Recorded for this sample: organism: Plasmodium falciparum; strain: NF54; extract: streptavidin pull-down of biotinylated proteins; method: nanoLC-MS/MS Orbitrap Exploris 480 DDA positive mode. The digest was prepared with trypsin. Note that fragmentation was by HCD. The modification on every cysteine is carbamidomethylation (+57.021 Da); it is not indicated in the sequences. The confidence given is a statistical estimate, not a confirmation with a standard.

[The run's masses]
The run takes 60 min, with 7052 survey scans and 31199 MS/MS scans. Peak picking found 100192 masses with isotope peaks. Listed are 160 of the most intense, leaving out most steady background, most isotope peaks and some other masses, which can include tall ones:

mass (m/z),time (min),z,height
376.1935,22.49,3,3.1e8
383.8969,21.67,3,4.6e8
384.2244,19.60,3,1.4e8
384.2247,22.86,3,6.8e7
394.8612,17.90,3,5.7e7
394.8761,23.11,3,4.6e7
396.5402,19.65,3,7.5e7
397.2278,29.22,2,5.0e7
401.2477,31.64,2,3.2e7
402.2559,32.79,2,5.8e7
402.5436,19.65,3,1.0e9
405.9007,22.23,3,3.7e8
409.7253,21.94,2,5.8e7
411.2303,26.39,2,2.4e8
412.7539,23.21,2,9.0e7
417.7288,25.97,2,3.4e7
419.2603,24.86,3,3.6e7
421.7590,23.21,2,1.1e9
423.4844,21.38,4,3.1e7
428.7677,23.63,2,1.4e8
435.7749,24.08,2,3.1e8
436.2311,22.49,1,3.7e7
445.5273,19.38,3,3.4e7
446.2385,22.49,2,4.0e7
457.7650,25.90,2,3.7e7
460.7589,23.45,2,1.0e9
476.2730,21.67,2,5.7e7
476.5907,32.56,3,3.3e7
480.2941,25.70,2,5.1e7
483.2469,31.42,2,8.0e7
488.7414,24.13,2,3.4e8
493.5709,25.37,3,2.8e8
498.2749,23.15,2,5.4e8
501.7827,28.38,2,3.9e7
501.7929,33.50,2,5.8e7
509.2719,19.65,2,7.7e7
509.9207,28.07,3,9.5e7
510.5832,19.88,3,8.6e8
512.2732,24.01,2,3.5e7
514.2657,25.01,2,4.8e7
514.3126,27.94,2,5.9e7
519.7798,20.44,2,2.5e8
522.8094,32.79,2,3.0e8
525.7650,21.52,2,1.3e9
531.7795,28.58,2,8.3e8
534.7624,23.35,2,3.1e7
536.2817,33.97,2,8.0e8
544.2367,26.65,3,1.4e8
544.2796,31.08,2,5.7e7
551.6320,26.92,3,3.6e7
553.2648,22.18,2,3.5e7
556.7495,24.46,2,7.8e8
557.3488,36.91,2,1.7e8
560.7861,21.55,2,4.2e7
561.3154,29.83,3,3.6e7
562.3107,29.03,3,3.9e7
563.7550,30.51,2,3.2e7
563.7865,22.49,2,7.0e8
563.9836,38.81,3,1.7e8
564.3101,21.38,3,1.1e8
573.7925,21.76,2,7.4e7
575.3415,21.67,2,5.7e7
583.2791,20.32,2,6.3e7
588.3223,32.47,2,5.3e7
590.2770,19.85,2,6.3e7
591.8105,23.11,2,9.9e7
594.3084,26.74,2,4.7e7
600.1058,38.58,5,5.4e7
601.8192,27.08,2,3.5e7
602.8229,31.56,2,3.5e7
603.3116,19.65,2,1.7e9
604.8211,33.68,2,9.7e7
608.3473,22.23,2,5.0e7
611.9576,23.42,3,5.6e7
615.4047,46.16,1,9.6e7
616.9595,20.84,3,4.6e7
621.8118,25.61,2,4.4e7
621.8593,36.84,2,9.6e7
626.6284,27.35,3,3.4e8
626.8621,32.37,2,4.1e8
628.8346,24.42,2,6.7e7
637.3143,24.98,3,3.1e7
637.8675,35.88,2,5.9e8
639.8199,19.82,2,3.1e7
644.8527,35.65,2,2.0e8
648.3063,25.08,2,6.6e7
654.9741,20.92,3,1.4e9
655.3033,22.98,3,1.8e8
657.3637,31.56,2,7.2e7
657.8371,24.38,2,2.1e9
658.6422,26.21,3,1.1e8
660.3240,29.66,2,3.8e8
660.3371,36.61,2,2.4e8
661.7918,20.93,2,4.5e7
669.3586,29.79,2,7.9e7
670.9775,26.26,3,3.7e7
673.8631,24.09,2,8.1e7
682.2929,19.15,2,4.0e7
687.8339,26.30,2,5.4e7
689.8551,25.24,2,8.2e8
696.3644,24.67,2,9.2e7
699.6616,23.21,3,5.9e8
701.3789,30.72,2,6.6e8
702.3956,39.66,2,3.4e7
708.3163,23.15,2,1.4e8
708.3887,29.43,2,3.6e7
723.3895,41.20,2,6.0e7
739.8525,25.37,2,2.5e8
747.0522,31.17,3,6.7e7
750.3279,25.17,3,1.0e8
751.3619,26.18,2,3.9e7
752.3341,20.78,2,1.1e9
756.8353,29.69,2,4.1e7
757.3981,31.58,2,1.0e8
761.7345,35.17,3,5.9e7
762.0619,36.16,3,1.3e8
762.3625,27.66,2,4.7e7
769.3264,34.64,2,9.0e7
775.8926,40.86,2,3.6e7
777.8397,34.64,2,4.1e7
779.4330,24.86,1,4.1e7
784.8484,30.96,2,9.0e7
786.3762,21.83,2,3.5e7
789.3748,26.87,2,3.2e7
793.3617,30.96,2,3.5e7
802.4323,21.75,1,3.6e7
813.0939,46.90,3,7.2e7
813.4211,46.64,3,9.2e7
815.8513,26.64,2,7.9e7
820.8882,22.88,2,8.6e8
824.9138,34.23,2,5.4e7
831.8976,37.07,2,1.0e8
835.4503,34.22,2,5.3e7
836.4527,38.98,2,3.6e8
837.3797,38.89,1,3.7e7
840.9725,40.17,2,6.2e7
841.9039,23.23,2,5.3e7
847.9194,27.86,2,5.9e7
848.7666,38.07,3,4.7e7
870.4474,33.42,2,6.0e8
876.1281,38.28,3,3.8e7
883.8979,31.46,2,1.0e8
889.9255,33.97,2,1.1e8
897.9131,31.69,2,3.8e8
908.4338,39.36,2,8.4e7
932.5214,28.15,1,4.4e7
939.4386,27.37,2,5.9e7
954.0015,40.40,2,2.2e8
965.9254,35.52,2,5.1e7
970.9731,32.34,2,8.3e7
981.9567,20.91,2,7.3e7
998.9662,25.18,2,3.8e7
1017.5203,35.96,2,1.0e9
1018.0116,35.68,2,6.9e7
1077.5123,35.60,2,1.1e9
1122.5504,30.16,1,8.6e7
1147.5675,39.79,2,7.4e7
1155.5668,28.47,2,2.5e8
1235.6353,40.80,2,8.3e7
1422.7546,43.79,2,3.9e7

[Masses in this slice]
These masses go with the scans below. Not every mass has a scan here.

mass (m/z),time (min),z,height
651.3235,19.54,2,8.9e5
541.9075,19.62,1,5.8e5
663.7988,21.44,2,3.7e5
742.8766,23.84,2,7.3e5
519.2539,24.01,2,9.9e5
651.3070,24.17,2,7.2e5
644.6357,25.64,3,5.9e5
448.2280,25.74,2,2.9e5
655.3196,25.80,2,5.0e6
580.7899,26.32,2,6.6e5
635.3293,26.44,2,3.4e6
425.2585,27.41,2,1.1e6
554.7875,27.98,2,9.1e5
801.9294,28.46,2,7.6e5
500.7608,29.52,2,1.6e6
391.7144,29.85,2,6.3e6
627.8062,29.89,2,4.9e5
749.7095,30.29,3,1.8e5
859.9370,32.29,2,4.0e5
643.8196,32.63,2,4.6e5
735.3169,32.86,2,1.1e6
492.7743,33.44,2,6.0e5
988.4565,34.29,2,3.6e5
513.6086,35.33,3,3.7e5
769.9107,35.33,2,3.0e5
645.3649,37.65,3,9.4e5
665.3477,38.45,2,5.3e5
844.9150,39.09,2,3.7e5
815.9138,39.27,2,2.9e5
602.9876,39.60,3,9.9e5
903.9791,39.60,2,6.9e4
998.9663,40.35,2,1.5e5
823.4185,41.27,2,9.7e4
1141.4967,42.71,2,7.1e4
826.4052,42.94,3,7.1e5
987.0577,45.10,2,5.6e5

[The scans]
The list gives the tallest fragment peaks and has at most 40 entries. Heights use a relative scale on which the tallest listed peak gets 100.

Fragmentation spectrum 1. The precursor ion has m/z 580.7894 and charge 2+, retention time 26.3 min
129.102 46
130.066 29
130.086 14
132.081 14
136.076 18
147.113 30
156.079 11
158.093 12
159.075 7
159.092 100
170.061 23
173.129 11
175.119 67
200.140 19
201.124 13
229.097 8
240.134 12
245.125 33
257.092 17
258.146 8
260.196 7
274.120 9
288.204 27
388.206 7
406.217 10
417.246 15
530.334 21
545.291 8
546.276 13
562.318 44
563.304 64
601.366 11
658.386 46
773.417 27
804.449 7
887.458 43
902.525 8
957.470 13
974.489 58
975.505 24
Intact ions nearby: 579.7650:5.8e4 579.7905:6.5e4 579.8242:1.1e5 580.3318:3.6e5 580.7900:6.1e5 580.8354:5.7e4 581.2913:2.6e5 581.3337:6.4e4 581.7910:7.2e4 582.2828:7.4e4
Interpretation: WSNDGALELR
Estimated confidence: almost certain
Fragment ions: y1-NH3+ 158.093; immonium W 159.092; y1+ 175.119; b2+ 274.120; y2+ 288.204; y3+ 417.246; y4+ 530.334; y5+ 601.366; y6+ 658.386; y7+ 773.417; y8+ 887.458; y9-NH3+ 957.470; y9+ 974.489

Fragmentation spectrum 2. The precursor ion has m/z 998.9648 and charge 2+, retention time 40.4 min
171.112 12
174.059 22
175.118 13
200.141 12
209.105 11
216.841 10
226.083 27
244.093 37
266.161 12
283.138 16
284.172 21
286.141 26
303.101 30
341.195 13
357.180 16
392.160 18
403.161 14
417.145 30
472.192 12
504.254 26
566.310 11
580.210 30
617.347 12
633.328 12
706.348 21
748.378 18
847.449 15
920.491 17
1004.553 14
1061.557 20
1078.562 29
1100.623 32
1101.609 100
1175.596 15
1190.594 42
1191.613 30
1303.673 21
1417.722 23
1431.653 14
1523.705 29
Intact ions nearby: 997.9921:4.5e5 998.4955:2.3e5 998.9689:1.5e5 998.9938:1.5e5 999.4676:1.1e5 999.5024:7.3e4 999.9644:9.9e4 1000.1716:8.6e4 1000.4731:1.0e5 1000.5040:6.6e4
Interpretation: [Acetyl]-MENYNIEDVVMIYGHK
Estimated confidence: almost certain
Fragment ions: b1+ 174.059; y2-H2O+ 266.161; y2+ 284.172; b2+ 303.101; y3+ 341.195; int. NIE 357.180; int. NYN 392.160; b3+ 417.145; y4+ 504.254; b4+ 580.210; y5+ 617.347; y6+ 748.378; y7+ 847.449; y9+ 1061.557; y10+ 1190.594; y11+ 1303.673; y12+ 1417.722

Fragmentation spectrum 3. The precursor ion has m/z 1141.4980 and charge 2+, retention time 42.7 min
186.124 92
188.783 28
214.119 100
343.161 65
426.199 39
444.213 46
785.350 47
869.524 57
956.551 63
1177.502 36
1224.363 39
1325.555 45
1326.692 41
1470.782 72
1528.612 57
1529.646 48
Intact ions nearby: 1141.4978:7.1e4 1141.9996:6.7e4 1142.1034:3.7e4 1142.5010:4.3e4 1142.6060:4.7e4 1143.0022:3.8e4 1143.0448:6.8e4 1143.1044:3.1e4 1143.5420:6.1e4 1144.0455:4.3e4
Interpretation: NVETFYGFFYNDNFDDFK
Estimated confidence: highly likely
Fragment ions: a2+ 186.124; b2+ 214.119; b3+ 343.161; b4-H2O+ 426.199; b4+ 444.213; y6+ 785.350; y9+ 1177.502; y12+ 1528.612

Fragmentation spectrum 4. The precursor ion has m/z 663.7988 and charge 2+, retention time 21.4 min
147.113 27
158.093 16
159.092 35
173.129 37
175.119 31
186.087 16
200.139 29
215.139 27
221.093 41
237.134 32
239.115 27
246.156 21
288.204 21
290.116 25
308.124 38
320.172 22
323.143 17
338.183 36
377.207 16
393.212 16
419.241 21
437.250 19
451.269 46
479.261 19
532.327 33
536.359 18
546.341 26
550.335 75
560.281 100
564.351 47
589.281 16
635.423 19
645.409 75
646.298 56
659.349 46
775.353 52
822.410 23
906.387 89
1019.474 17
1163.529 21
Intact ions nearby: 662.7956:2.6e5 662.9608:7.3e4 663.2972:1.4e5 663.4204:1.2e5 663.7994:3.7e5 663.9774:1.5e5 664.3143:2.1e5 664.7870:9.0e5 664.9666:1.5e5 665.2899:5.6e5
Interpretation: YGSIMEGPDTEK
Estimated confidence: almost certain
Fragment ions: y1+ 147.113; b2+ 221.093; b3-H2O+ 290.116; b3+ 308.124; y3+ 377.207; y5+ 589.281; y6+ 646.298; y7+ 775.353; y8+ 906.387; y9+ 1019.474; y11+ 1163.529

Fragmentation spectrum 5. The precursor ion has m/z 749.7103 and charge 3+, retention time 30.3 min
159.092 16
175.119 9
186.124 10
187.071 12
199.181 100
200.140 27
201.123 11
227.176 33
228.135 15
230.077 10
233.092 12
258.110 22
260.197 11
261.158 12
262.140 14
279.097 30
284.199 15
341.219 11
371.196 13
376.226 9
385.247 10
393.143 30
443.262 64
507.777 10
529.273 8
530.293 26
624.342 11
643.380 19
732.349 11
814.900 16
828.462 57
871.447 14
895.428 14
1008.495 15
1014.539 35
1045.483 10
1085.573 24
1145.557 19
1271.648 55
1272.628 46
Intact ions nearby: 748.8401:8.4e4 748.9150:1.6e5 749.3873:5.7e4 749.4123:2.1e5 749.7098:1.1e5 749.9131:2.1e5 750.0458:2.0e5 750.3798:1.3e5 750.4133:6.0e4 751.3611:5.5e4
Interpretation: YDNLINQQIHIYNNEIDK
Estimated confidence: almost certain
Fragment ions: y2+ 262.140; b2+ 279.097; b3+ 393.143; y6+ 732.349; y13++ 814.900; y14++ 871.447; y7+ 895.428; y8+ 1008.495; y9+ 1145.557
Apparently also in the isolation window: LIGEAWGQLSPAQK/2 at m/z 749.41, with b2+ 227.176; b3+ 284.199; y4+ 443.262; y5+ 530.293; y6+ 643.380; y9+ 1014.539; y10+ 1085.573

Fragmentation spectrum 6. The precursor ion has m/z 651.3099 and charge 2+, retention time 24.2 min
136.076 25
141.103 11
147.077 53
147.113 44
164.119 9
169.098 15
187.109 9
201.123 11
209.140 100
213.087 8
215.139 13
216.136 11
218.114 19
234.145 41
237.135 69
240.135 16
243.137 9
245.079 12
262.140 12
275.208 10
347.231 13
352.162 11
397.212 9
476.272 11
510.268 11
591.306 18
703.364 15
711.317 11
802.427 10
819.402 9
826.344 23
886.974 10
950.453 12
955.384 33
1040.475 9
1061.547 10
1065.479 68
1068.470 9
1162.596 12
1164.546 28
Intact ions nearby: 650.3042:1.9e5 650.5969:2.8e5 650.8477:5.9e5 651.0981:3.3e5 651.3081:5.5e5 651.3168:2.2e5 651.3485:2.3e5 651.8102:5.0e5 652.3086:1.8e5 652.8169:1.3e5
Interpretation: HVDMLDDELSK
Estimated confidence: almost certain
Fragment ions: y1+ 147.113; int. LS 201.123; a2+ 209.140; int. EL-CO 215.139; y2-H2O+ 216.136; y2+ 234.145; b2+ 237.135; int. EL 243.137; int. DE 245.079; y3+ 347.231; b3+ 352.162; y4+ 476.272; y5+ 591.306; b6+ 711.317; y7+ 819.402; b7+ 826.344; y8+ 950.453; b8+ 955.384; a9+ 1040.475; y9+ 1065.479; b9+ 1068.470; y10+ 1164.546

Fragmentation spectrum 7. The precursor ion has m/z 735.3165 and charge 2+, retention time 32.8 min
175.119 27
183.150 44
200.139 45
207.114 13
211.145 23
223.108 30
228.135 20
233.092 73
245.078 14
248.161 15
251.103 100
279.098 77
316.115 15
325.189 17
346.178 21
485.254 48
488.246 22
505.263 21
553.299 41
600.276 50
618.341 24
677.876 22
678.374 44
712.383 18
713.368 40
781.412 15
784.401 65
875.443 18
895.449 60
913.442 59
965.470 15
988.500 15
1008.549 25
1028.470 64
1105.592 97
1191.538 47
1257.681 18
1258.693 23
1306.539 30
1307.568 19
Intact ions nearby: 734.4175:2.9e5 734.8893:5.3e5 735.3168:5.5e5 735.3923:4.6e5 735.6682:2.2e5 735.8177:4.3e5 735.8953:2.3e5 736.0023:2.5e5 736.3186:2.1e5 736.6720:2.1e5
Interpretation: YDYDEAIDYFR
Estimated confidence: almost certain
Fragment ions: y1+ 175.119; int. DE 245.078; a2+ 251.103; b2+ 279.098; int. DEA 316.115; y3+ 485.254; y4+ 600.276; y5+ 713.368; y6+ 784.401; y7+ 913.442; y8+ 1028.470; y9+ 1191.538
Apparently also in the isolation window: YSLPLNYIQETK/2 at m/z 734.89, with y2+ 248.161; y4+ 505.263; y6+ 781.412; y7+ 895.449; y9+ 1105.592

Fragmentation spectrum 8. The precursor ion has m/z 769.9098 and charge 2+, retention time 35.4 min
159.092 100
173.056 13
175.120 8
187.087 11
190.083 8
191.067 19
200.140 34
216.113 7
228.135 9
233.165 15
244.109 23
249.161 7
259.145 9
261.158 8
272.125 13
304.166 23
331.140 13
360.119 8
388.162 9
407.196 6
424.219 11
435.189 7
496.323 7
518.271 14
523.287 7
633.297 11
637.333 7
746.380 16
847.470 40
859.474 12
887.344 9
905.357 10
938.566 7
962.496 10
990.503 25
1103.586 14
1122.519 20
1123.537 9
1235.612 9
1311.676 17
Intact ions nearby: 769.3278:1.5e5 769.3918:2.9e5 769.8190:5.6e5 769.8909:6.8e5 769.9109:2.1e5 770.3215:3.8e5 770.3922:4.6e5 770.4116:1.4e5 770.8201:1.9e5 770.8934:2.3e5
Interpretation: NIDEESILEHLVK
Estimated confidence: highly likely
Fragment ions: a2+ 200.140; b2+ 228.135; y4+ 496.323; y8+ 938.566; y11+ 1311.676
Apparently also in the isolation window: GVFLCDPLNVNYK/2 at m/z 769.89, with b3+ 304.166; y3+ 424.219; y4+ 523.287; y5+ 637.333; y7+ 847.470; y8+ 962.496; y9+ 1122.519; y10+ 1235.612

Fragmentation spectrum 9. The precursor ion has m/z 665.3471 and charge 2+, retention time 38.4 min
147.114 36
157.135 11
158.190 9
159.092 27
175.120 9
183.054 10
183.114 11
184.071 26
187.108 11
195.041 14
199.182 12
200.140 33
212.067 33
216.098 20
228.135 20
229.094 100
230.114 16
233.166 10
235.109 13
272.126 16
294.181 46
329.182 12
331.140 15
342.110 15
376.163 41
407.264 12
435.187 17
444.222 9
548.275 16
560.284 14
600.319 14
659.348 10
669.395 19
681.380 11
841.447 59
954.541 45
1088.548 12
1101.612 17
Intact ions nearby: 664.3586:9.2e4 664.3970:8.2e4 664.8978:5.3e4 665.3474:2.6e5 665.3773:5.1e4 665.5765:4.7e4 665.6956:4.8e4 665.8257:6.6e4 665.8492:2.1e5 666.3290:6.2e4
Interpretation: NNFLGDVYIFK
Estimated confidence: almost certain
Fragment ions: y1+ 147.114; b2-NH3+ 212.067; b2+ 229.094; int. GDV 272.126; y2+ 294.181; b3+ 376.163; y3+ 407.264; int. GDVY 435.187; y5+ 669.395; y7+ 841.447; y8+ 954.541; y9+ 1101.612

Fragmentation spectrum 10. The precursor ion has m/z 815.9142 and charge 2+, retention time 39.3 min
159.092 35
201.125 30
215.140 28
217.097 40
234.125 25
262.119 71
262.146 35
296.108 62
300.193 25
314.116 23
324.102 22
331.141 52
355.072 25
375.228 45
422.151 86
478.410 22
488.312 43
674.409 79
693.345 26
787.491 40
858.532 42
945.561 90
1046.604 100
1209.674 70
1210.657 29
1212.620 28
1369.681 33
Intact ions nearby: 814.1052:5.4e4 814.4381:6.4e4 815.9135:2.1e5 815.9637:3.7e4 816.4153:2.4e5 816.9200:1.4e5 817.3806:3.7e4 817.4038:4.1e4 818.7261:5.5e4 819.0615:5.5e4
Interpretation: FNCYTSAISVLLDK
Estimated confidence: almost certain
Fragment ions: int. IS 201.125; a2+ 234.125; b2+ 262.119; int. CY-CO 296.108; int. ISV 300.193; int. CY 324.102; y3+ 375.228; b3+ 422.151; y4+ 488.312; y6+ 674.409; y7+ 787.491; y8+ 858.532; y9+ 945.561; y10+ 1046.604; y11+ 1209.674; b12+ 1369.681

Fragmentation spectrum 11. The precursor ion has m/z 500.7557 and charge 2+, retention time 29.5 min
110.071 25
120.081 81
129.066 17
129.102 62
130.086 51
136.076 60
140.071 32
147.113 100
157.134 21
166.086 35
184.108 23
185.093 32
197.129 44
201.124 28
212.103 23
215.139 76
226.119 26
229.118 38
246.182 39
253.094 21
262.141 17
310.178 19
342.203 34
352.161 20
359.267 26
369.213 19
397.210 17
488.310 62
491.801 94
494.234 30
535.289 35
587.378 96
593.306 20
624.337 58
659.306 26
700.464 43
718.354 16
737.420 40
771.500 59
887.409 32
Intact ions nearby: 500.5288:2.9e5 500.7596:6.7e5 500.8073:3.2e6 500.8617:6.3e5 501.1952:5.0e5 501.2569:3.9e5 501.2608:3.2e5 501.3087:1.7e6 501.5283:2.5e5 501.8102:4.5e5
Interpretation: IDISYFDK
Estimated confidence: almost certain
Fragment ions: immonium F 120.081; y1-H2O+ 129.102; y1-NH3+ 130.086; immonium Y 136.076; y1+ 147.113; a2+ 201.124; b2+ 229.118; y2+ 262.141; b3+ 342.203; y5+ 659.306; y7+ 887.409

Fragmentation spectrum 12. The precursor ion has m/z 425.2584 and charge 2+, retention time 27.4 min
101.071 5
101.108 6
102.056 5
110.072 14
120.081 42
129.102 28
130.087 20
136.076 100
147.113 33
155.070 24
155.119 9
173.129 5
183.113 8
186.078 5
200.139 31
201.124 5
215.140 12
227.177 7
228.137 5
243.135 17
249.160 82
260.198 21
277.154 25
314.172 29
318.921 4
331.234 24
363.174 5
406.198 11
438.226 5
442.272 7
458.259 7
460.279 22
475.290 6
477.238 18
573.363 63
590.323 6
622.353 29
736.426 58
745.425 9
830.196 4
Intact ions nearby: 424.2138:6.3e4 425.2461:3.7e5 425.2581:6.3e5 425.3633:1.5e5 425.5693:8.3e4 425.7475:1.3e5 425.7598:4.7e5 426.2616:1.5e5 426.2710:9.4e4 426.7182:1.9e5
Interpretation: IYIEALK
Estimated confidence: almost certain
Fragment ions: immonium K 101.108; immonium E 102.056; y1-H2O+ 129.102; y1-NH3+ 130.087; immonium Y 136.076; y1+ 147.113; int. IE-CO 215.140; int. IE 243.135; a2+ 249.160; y2+ 260.198; b2+ 277.154; int. IEA 314.172; y3+ 331.234; int. YIE 406.198; y4-H2O+ 442.272; y4+ 460.279; int. YIEA 477.238; y5+ 573.363; b5+ 590.323; y6+ 736.426

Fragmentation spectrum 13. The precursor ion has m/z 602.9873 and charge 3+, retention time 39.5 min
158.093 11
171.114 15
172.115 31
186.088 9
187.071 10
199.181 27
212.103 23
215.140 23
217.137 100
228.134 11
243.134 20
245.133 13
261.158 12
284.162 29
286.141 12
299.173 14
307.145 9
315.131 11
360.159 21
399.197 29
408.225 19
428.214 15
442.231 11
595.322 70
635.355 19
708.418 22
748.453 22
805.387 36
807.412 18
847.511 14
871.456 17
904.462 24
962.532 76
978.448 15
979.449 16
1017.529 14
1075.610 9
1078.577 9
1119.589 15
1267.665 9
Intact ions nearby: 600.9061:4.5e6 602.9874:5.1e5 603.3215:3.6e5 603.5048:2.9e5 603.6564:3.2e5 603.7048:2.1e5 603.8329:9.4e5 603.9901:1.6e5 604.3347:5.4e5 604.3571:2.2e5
Interpretation: IENALFTFYLPVHDK
Estimated confidence: almost certain
Fragment ions: a2+ 215.140; b2+ 243.134; int. NAL 299.173; int. ENA 315.131; y3+ 399.197; b4+ 428.214; y5+ 595.322; y6+ 708.418; y7+ 871.456; y9+ 1119.589
Apparently also in the isolation window: MIDVINIFNK/2 at m/z 603.83, with b2+ 245.133; y2+ 261.158; b3+ 360.159; y3+ 408.225; y5+ 635.355; y8+ 962.532; y9+ 1075.610

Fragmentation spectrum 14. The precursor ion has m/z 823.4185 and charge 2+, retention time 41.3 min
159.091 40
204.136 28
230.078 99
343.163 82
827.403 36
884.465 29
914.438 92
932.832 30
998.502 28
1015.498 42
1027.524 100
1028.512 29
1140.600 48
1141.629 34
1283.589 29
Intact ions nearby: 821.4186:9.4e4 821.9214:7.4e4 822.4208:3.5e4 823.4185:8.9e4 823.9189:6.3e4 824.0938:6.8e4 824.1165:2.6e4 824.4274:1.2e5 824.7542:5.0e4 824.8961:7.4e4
Interpretation: DNLYILSYDNFLR
Estimated confidence: almost certain
Fragment ions: b2+ 230.078; b3+ 343.163; y6+ 827.403; y7+ 914.438; y8+ 1027.524; y9+ 1140.600

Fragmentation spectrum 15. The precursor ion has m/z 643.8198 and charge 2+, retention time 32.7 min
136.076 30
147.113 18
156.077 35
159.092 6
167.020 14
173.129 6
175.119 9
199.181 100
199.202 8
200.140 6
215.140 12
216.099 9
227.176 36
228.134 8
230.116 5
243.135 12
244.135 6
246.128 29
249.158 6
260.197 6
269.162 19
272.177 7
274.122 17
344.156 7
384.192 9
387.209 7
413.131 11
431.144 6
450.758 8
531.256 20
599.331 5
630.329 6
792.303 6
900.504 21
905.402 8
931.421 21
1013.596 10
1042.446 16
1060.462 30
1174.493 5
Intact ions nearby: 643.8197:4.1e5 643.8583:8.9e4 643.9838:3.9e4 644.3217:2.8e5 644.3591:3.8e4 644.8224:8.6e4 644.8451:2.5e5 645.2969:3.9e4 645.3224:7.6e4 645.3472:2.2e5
Interpretation: IIEGEDVFDLH
Estimated confidence: almost certain
Fragment ions: y1+ 156.077; a2+ 199.181; int. IE-CO 215.140; b2+ 227.176; int. IE 243.135; y2+ 269.162; y3+ 384.192; int. EGED 431.144; y4+ 531.256; y5+ 630.329; y8+ 931.421; y9-H2O+ 1042.446; y9+ 1060.462

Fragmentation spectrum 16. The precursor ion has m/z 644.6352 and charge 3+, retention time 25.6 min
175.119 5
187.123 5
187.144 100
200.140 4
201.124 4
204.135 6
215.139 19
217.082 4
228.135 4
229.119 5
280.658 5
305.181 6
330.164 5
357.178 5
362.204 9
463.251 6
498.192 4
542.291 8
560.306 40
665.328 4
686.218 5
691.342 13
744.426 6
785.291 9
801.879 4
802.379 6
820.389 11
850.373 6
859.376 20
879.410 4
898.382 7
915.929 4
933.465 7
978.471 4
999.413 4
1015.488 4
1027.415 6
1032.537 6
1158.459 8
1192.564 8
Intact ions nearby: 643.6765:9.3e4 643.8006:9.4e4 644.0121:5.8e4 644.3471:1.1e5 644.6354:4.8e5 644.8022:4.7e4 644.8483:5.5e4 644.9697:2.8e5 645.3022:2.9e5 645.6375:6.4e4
Interpretation: TLDSEGHCVLEMPTGTGK
Estimated confidence: almost certain
Fragment ions: a2+ 187.144; int. LD-CO 201.124; y2+ 204.135; b2+ 215.139; int. SE 217.082; int. LD 229.119; y6++ 280.658; y3+ 305.181; b3+ 330.164; int. PTGT 357.178; y4+ 362.204; y5+ 463.251; y6-H2O+ 542.291; y6+ 560.306; y12++ 665.328; y7+ 691.342; y15++ 801.879; y8-H2O+ 802.379; y8+ 820.389; y16-H2O++ 850.373; y16++ 859.376; y17++ 915.929; y9+ 933.465; b9+ 999.413; y10+ 1032.537; y11+ 1192.564

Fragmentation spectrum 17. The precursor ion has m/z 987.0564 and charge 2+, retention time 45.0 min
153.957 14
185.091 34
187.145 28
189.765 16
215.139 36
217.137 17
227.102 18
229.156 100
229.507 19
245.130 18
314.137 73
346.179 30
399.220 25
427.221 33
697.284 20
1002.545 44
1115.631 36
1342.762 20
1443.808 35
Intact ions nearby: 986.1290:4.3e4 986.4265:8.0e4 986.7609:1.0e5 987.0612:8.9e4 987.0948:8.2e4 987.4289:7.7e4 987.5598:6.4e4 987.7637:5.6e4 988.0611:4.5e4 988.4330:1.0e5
Interpretation: TLMAITNILTIDENVAIK
Estimated confidence: highly likely
Fragment ions: a2+ 187.145; b2+ 215.139; b3+ 346.179; y9+ 1002.545; y10+ 1115.631; y12+ 1342.762; y13+ 1443.808

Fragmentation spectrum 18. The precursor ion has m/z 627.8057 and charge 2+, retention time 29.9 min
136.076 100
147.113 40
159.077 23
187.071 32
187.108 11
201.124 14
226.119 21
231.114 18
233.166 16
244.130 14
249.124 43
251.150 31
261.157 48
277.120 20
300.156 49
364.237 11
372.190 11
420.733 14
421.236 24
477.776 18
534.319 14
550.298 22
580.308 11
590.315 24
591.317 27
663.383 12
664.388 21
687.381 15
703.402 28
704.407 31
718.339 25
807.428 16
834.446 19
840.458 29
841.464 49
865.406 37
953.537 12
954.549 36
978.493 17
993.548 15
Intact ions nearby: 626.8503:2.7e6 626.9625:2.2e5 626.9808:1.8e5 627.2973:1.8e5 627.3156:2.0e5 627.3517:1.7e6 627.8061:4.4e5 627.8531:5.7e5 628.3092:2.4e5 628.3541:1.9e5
Interpretation: EFLFDNNEVK
Estimated confidence: highly likely
Fragment ions: y1+ 147.113; a2+ 249.124; b2+ 277.120; b3-H2O+ 372.190; y6+ 718.339; y7+ 865.406; y8+ 978.493

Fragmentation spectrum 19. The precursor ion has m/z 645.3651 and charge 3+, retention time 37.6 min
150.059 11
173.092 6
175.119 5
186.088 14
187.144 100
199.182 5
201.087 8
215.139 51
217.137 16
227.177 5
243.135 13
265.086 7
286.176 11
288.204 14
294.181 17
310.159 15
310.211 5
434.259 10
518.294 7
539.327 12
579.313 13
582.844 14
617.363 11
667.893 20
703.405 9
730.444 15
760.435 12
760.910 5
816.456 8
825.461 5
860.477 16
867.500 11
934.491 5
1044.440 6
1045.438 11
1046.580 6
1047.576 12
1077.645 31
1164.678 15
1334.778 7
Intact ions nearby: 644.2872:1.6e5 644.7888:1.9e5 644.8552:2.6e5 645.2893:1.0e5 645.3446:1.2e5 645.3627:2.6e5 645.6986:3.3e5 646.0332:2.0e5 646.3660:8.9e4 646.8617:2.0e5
Interpretation: TLAENAGLSPLHIVTELR
Estimated confidence: almost certain
Fragment ions: int. AE-CO 173.092; y1+ 175.119; int. NA 186.088; a2+ 187.144; int. AE 201.087; b2+ 215.139; int. EL 243.135; b3+ 286.176; y2+ 288.204; y7++ 434.259; y4+ 518.294; y9++ 539.327; y10++ 582.844; y5+ 617.363; y12++ 667.893; y13++ 703.405; y6+ 730.444; y14++ 760.435; y15-NH3++ 816.456; y16++ 860.477; y7+ 867.500; y9+ 1077.645; y10+ 1164.678; y12+ 1334.778

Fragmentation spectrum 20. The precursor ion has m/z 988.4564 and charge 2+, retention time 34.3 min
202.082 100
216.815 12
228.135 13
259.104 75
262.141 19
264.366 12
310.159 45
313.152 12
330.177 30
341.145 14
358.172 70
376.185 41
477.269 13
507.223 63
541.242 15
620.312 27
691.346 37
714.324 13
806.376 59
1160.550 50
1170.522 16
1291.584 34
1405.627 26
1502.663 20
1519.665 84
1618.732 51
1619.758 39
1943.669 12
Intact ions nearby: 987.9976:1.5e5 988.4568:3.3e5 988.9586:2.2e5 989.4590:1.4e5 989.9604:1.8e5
Interpretation: NSGVVNNMK[Biotin]DALMNDK
Estimated confidence: highly likely
Fragment ions: b2+ 202.082; b3+ 259.104; y2+ 262.141; a4+ 330.177; b4-NH3+ 341.145; b4+ 358.172; y3+ 376.185; y4+ 507.223; int. K[Biotin]DA 541.242; y5+ 620.312; y6+ 691.346; y7+ 806.376; y8+ 1160.550; b9+ 1170.522; y9+ 1291.584; y10+ 1405.627; y11-NH3+ 1502.663; y11+ 1519.665; y12+ 1618.732

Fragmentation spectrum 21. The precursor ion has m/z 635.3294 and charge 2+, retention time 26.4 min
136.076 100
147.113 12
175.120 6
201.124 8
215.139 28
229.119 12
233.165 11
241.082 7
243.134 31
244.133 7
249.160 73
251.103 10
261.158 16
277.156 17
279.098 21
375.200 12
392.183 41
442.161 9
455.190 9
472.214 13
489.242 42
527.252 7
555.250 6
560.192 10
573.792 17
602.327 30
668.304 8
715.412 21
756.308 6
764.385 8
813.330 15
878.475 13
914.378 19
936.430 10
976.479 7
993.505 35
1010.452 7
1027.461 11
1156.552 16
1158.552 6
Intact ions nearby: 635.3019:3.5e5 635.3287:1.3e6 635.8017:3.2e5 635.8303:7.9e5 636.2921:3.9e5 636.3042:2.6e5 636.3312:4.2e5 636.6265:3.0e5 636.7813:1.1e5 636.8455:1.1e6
Interpretation: IYDYLINNNK
Estimated confidence: almost certain
Fragment ions: immonium Y 136.076; y1+ 147.113; y2-NH3+ 244.133; a2+ 249.160; int. YD-CO 251.103; y2+ 261.158; b2+ 277.156; int. YD 279.098; y3+ 375.200; b3+ 392.183; int. YDY 442.161; y4-NH3+ 472.214; y4+ 489.242; a4+ 527.252; b4+ 555.250; y5+ 602.327; y6+ 715.412; y7+ 878.475; y8-NH3+ 976.479; y8+ 993.505

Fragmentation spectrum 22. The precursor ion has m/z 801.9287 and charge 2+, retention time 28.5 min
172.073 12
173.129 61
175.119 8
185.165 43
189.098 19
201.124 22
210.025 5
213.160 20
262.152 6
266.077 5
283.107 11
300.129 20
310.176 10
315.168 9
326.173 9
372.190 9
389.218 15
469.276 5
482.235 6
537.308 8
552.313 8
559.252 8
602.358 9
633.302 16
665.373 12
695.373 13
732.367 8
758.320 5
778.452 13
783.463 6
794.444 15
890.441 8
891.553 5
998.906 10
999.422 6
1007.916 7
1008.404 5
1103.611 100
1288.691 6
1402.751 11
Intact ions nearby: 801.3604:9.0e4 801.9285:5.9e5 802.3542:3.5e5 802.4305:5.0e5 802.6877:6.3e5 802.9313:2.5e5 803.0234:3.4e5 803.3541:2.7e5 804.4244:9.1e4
Interpretation: TVNGQPDIIQQVYK
Estimated confidence: almost certain
Fragment ions: int. NG 172.073; a2+ 173.129; b2+ 201.124; int. NGQ 300.129; y2+ 310.176; b3+ 315.168; int. PDI 326.173; b4+ 372.190; int. IQQV 469.276; b5-H2O+ 482.235; y4+ 537.308; y9++ 552.313; y5+ 665.373; int. PDIIQQ 695.373; y6+ 778.452; y7+ 891.553; y9+ 1103.611; y11+ 1288.691; y12+ 1402.751

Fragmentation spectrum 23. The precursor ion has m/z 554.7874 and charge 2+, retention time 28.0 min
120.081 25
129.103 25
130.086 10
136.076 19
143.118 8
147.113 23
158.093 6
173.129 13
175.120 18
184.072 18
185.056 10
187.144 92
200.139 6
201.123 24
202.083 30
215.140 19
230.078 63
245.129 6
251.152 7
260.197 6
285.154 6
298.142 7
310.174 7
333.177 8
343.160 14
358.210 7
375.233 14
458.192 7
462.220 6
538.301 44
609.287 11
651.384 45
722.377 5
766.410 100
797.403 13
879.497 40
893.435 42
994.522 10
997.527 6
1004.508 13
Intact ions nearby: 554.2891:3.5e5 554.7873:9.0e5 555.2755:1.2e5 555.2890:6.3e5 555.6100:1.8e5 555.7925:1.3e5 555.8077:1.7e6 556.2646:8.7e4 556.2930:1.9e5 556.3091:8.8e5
Interpretation: NDIDIYSIR
Estimated confidence: almost certain
Fragment ions: immonium Y 136.076; y1-NH3+ 158.093; int. SI-CO 173.129; y1+ 175.120; int. SI 201.123; a2+ 202.083; b2+ 230.078; b3+ 343.160; y3-NH3+ 358.210; y3+ 375.233; b4+ 458.192; y4+ 538.301; y5+ 651.384; y6+ 766.410; y7+ 879.497; y8+ 994.522

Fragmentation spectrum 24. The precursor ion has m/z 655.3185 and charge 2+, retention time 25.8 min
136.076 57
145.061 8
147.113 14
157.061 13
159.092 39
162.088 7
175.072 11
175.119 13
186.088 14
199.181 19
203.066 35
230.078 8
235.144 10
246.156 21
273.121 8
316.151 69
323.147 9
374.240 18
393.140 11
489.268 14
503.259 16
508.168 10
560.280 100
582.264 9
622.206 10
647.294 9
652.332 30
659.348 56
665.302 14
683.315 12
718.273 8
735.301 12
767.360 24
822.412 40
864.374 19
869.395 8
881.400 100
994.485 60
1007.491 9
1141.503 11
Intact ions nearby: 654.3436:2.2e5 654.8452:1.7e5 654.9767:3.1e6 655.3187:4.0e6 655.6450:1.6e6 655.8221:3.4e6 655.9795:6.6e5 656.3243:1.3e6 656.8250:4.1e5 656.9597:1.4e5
Interpretation: SDIINDYDNIK
Estimated confidence: almost certain
Fragment ions: immonium Y 136.076; y1+ 147.113; a2+ 175.072; b2+ 203.066; int. ND 230.078; b3+ 316.151; y3+ 374.240; int. NDY 393.140; y4+ 489.268; int. NDYD 508.168; y5+ 652.332; y6+ 767.360; y7-NH3+ 864.374; y7+ 881.400; y8+ 994.485
Apparently also in the isolation window: NAHSATTWSGQYVGGAEAR/3 at m/z 654.98, with y1+ 175.119; b2+ 186.088; y2+ 246.156; b3+ 323.147; y5+ 503.259; y6+ 560.280; b6+ 582.264; y7+ 659.348; b7+ 683.315; y8+ 822.412; b8+ 869.395; y10+ 1007.491; b11+ 1141.503

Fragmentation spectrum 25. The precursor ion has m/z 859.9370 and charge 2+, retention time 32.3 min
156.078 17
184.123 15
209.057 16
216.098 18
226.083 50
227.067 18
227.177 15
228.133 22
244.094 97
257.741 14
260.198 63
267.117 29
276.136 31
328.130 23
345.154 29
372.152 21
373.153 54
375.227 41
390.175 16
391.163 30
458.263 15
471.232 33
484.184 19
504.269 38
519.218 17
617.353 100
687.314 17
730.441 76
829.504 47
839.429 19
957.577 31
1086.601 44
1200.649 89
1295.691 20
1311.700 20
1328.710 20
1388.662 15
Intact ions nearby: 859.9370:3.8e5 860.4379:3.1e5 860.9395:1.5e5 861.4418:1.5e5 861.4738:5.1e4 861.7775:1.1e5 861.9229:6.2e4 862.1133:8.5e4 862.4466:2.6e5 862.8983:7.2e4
Interpretation: ENFQNEQVILEDIK
Estimated confidence: almost certain
Fragment ions: a2+ 216.098; b2-H2O+ 226.083; b2-NH3+ 227.067; int. IL 227.177; int. QV 228.133; b2+ 244.094; y2+ 260.198; int. FQ 276.136; int. QNE 372.152; b3-H2O+ 373.153; y3+ 375.227; int. NFQ 390.175; b3+ 391.163; y4+ 504.269; b4+ 519.218; y5+ 617.353; y6+ 730.441; y7+ 829.504; y8+ 957.577; y9+ 1086.601; y10+ 1200.649; y11+ 1328.710

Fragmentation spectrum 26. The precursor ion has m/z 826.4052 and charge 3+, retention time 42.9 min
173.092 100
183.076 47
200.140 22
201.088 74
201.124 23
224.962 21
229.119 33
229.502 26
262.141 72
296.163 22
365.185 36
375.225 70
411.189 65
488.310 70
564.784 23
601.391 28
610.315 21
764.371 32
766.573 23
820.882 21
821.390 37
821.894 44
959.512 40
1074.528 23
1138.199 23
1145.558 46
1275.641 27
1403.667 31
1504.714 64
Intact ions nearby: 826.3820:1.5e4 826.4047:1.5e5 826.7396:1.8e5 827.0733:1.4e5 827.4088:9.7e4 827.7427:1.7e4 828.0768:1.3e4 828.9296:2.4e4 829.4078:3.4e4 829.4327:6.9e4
Interpretation: EALDFFIHTEEWDDQILLDK
Estimated confidence: highly likely
Fragment ions: a2+ 173.092; b2-H2O+ 183.076; b2+ 201.088; int. LD-CO 201.124; int. LD 229.119; y2+ 262.141; b3-H2O+ 296.163; y3+ 375.225; b4-H2O+ 411.189; y4+ 488.310; y9-NH3++ 564.784; y5+ 601.391; y13++ 821.390; y13++ M+1 821.894; y8+ 959.512; b9+ 1074.528; y11+ 1403.667; y12+ 1504.714

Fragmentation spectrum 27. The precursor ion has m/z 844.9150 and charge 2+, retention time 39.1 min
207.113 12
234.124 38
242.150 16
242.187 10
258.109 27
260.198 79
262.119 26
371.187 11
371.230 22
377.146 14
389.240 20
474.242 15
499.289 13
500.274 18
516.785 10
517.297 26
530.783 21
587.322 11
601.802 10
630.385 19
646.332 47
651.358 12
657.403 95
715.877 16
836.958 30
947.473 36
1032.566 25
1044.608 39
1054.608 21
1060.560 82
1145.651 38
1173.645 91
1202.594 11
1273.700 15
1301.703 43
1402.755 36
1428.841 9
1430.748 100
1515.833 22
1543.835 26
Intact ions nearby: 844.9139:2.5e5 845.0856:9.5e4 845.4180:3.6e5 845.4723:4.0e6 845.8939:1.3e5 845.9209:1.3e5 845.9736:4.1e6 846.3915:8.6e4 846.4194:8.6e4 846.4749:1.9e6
Interpretation: AYQISFDLVDFENK
Estimated confidence: about even
Other candidates: LQGISFGM[Oxidation]YSAEELK (less likely)
The evidence is split between these peptides.
Fragment ions (top candidate): a2+ 207.113

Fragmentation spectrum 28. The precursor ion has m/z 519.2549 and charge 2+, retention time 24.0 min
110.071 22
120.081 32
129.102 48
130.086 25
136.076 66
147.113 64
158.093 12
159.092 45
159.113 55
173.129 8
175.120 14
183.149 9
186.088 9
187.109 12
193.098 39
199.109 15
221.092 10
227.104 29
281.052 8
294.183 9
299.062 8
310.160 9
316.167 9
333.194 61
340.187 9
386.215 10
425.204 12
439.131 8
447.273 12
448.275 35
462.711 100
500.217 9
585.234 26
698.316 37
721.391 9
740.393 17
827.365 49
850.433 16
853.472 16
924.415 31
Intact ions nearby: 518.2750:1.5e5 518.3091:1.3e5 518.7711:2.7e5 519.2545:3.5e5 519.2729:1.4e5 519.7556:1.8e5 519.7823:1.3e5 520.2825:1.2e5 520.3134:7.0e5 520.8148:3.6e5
Interpretation: LPEICYDK
Estimated confidence: almost certain
Fragment ions: y1-H2O+ 129.102; y1-NH3+ 130.086; immonium Y 136.076; y1+ 147.113; a2+ 183.149; int. PE-CO 199.109; int. PE 227.104; b3+ 340.187; y3+ 425.204; int. CYD 439.131; y7++ 462.711; int. PEIC 500.217; y4+ 585.234; y5+ 698.316; y6+ 827.365; y7+ 924.415

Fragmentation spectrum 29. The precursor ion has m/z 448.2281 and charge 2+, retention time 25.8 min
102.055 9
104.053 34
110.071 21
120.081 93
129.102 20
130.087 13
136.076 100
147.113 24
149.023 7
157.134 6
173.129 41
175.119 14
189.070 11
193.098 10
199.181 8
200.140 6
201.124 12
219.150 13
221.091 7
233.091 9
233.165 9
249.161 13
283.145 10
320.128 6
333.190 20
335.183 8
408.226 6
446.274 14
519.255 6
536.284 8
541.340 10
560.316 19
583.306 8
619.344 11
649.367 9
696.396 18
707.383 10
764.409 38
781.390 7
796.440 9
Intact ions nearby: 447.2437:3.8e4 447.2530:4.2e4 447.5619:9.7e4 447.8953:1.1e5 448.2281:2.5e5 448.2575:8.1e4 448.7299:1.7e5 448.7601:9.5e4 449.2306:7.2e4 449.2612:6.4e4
Interpretation: MGFNIGTR
Estimated confidence: almost certain
Fragment ions: immonium M 104.053; immonium F 120.081; y1+ 175.119; b2+ 189.070; y3+ 333.190; y4+ 446.274; y5+ 560.316; y6+ 707.383; y7+ 764.409

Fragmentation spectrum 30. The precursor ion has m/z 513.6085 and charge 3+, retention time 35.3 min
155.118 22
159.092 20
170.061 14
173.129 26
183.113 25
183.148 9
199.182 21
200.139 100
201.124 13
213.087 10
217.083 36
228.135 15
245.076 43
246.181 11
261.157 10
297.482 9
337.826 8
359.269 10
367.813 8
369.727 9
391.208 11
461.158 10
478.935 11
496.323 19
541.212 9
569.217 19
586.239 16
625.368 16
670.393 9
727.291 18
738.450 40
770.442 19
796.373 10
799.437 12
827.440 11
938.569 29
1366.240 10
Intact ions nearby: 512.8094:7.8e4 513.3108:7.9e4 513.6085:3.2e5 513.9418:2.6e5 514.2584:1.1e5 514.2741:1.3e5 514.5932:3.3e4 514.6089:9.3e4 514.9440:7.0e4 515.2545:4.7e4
The same neutral mass as scan 8, at another charge and at about the same time. Recurring here: that scan's b2+, y4+ and y8+.
Interpretation: NIDEESILEHLVK
Estimated confidence: almost certain
Fragment ions: a2+ 200.139; b2+ 228.135; y2+ 246.181; y3+ 359.269; y6++ 369.727; y4+ 496.323; y5+ 625.368; y6+ 738.450; y8+ 938.569

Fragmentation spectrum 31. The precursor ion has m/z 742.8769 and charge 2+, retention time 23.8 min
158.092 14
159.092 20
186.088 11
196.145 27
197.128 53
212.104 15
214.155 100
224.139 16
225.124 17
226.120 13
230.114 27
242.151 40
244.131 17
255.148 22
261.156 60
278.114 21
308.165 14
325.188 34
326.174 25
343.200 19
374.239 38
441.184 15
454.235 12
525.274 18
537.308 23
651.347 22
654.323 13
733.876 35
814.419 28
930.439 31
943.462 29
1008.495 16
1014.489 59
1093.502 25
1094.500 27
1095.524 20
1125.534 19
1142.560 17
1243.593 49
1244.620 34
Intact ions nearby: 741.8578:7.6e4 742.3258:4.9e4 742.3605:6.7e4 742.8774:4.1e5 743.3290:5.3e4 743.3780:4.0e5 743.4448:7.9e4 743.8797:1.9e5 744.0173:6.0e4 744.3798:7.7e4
Interpretation: QLTQAEYNYLNK
Estimated confidence: almost certain
Fragment ions: int. TQ-H2O 212.104; a2+ 214.155; b2-H2O+ 224.139; b2-NH3+ 225.124; int. TQ 230.114; b2+ 242.151; y2-NH3+ 244.131; y2+ 261.156; int. YN 278.114; b3-H2O+ 325.188; b3-NH3+ 326.174; b3+ 343.200; y3+ 374.239; b4-NH3+ 454.235; b5-NH3+ 525.274; y4+ 537.308; y5+ 651.347; precursor-H2O++ 733.876; y6+ 814.419; b8-H2O+ 930.439; y7+ 943.462; y8+ 1014.489; b9-H2O+ 1093.502; b9-NH3+ 1094.500; y9-NH3+ 1125.534; y9+ 1142.560; y10+ 1243.593

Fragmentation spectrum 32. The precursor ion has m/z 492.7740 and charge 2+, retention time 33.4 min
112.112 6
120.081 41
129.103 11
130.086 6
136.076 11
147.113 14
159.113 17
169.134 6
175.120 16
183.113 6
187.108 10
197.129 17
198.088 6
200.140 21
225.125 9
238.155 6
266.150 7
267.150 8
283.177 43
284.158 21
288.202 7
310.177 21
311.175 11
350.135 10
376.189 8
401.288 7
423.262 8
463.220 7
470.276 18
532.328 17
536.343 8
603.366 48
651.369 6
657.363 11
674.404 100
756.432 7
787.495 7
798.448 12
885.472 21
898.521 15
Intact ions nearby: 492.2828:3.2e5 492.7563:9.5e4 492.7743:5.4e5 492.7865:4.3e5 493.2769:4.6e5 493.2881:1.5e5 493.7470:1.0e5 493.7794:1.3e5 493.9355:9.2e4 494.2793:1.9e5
Interpretation: VSFDLLYK
Estimated confidence: almost certain
Fragment ions: immonium F 120.081; y1-H2O+ 129.103; y1-NH3+ 130.086; immonium Y 136.076; y1+ 147.113; a2+ 159.113; b2+ 187.108; y2+ 310.177; int. SFD 350.135; int. FDL 376.189; y3+ 423.262; int. SFDL 463.220; y4+ 536.343; y5+ 651.369; b6-H2O+ 657.363; y6+ 798.448; y7+ 885.472

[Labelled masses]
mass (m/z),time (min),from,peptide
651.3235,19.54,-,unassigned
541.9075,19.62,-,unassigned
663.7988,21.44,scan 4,YGSIMEGPDTEK
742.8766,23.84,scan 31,QLTQAEYNYLNK
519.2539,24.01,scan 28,LPEICYDK
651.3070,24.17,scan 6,HVDMLDDELSK
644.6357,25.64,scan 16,TLDSEGHCVLEMPTGTGK
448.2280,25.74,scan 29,MGFNIGTR
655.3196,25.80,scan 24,SDIINDYDNIK
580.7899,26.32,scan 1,WSNDGALELR
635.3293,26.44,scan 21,IYDYLINNNK
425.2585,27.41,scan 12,IYIEALK
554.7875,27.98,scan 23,NDIDIYSIR
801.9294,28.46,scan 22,TVNGQPDIIQQVYK
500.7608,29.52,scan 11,IDISYFDK
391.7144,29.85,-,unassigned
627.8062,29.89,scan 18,EFLFDNNEVK
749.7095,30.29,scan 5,YDNLINQQIHIYNNEIDK
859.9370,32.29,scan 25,ENFQNEQVILEDIK
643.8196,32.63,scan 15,IIEGEDVFDLH
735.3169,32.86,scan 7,YDYDEAIDYFR
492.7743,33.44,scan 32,VSFDLLYK
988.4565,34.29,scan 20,NSGVVNNMK[Biotin]DALMNDK
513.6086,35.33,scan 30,NIDEESILEHLVK
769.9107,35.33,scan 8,NIDEESILEHLVK
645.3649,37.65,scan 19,TLAENAGLSPLHIVTELR
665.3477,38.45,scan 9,NNFLGDVYIFK
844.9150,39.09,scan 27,AYQISFDLVDFENK (only a guess)
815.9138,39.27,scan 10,FNCYTSAISVLLDK
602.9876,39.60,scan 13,IENALFTFYLPVHDK
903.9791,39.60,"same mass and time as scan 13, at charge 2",IENALFTFYLPVHDK
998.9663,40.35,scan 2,[Acetyl]-MENYNIEDVVMIYGHK
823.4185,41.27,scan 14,DNLYILSYDNFLR
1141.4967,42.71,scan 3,NVETFYGFFYNDNFDDFK
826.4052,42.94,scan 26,EALDFFIHTEEWDDQILLDK
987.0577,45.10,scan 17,TLMAITNILTIDENVAIK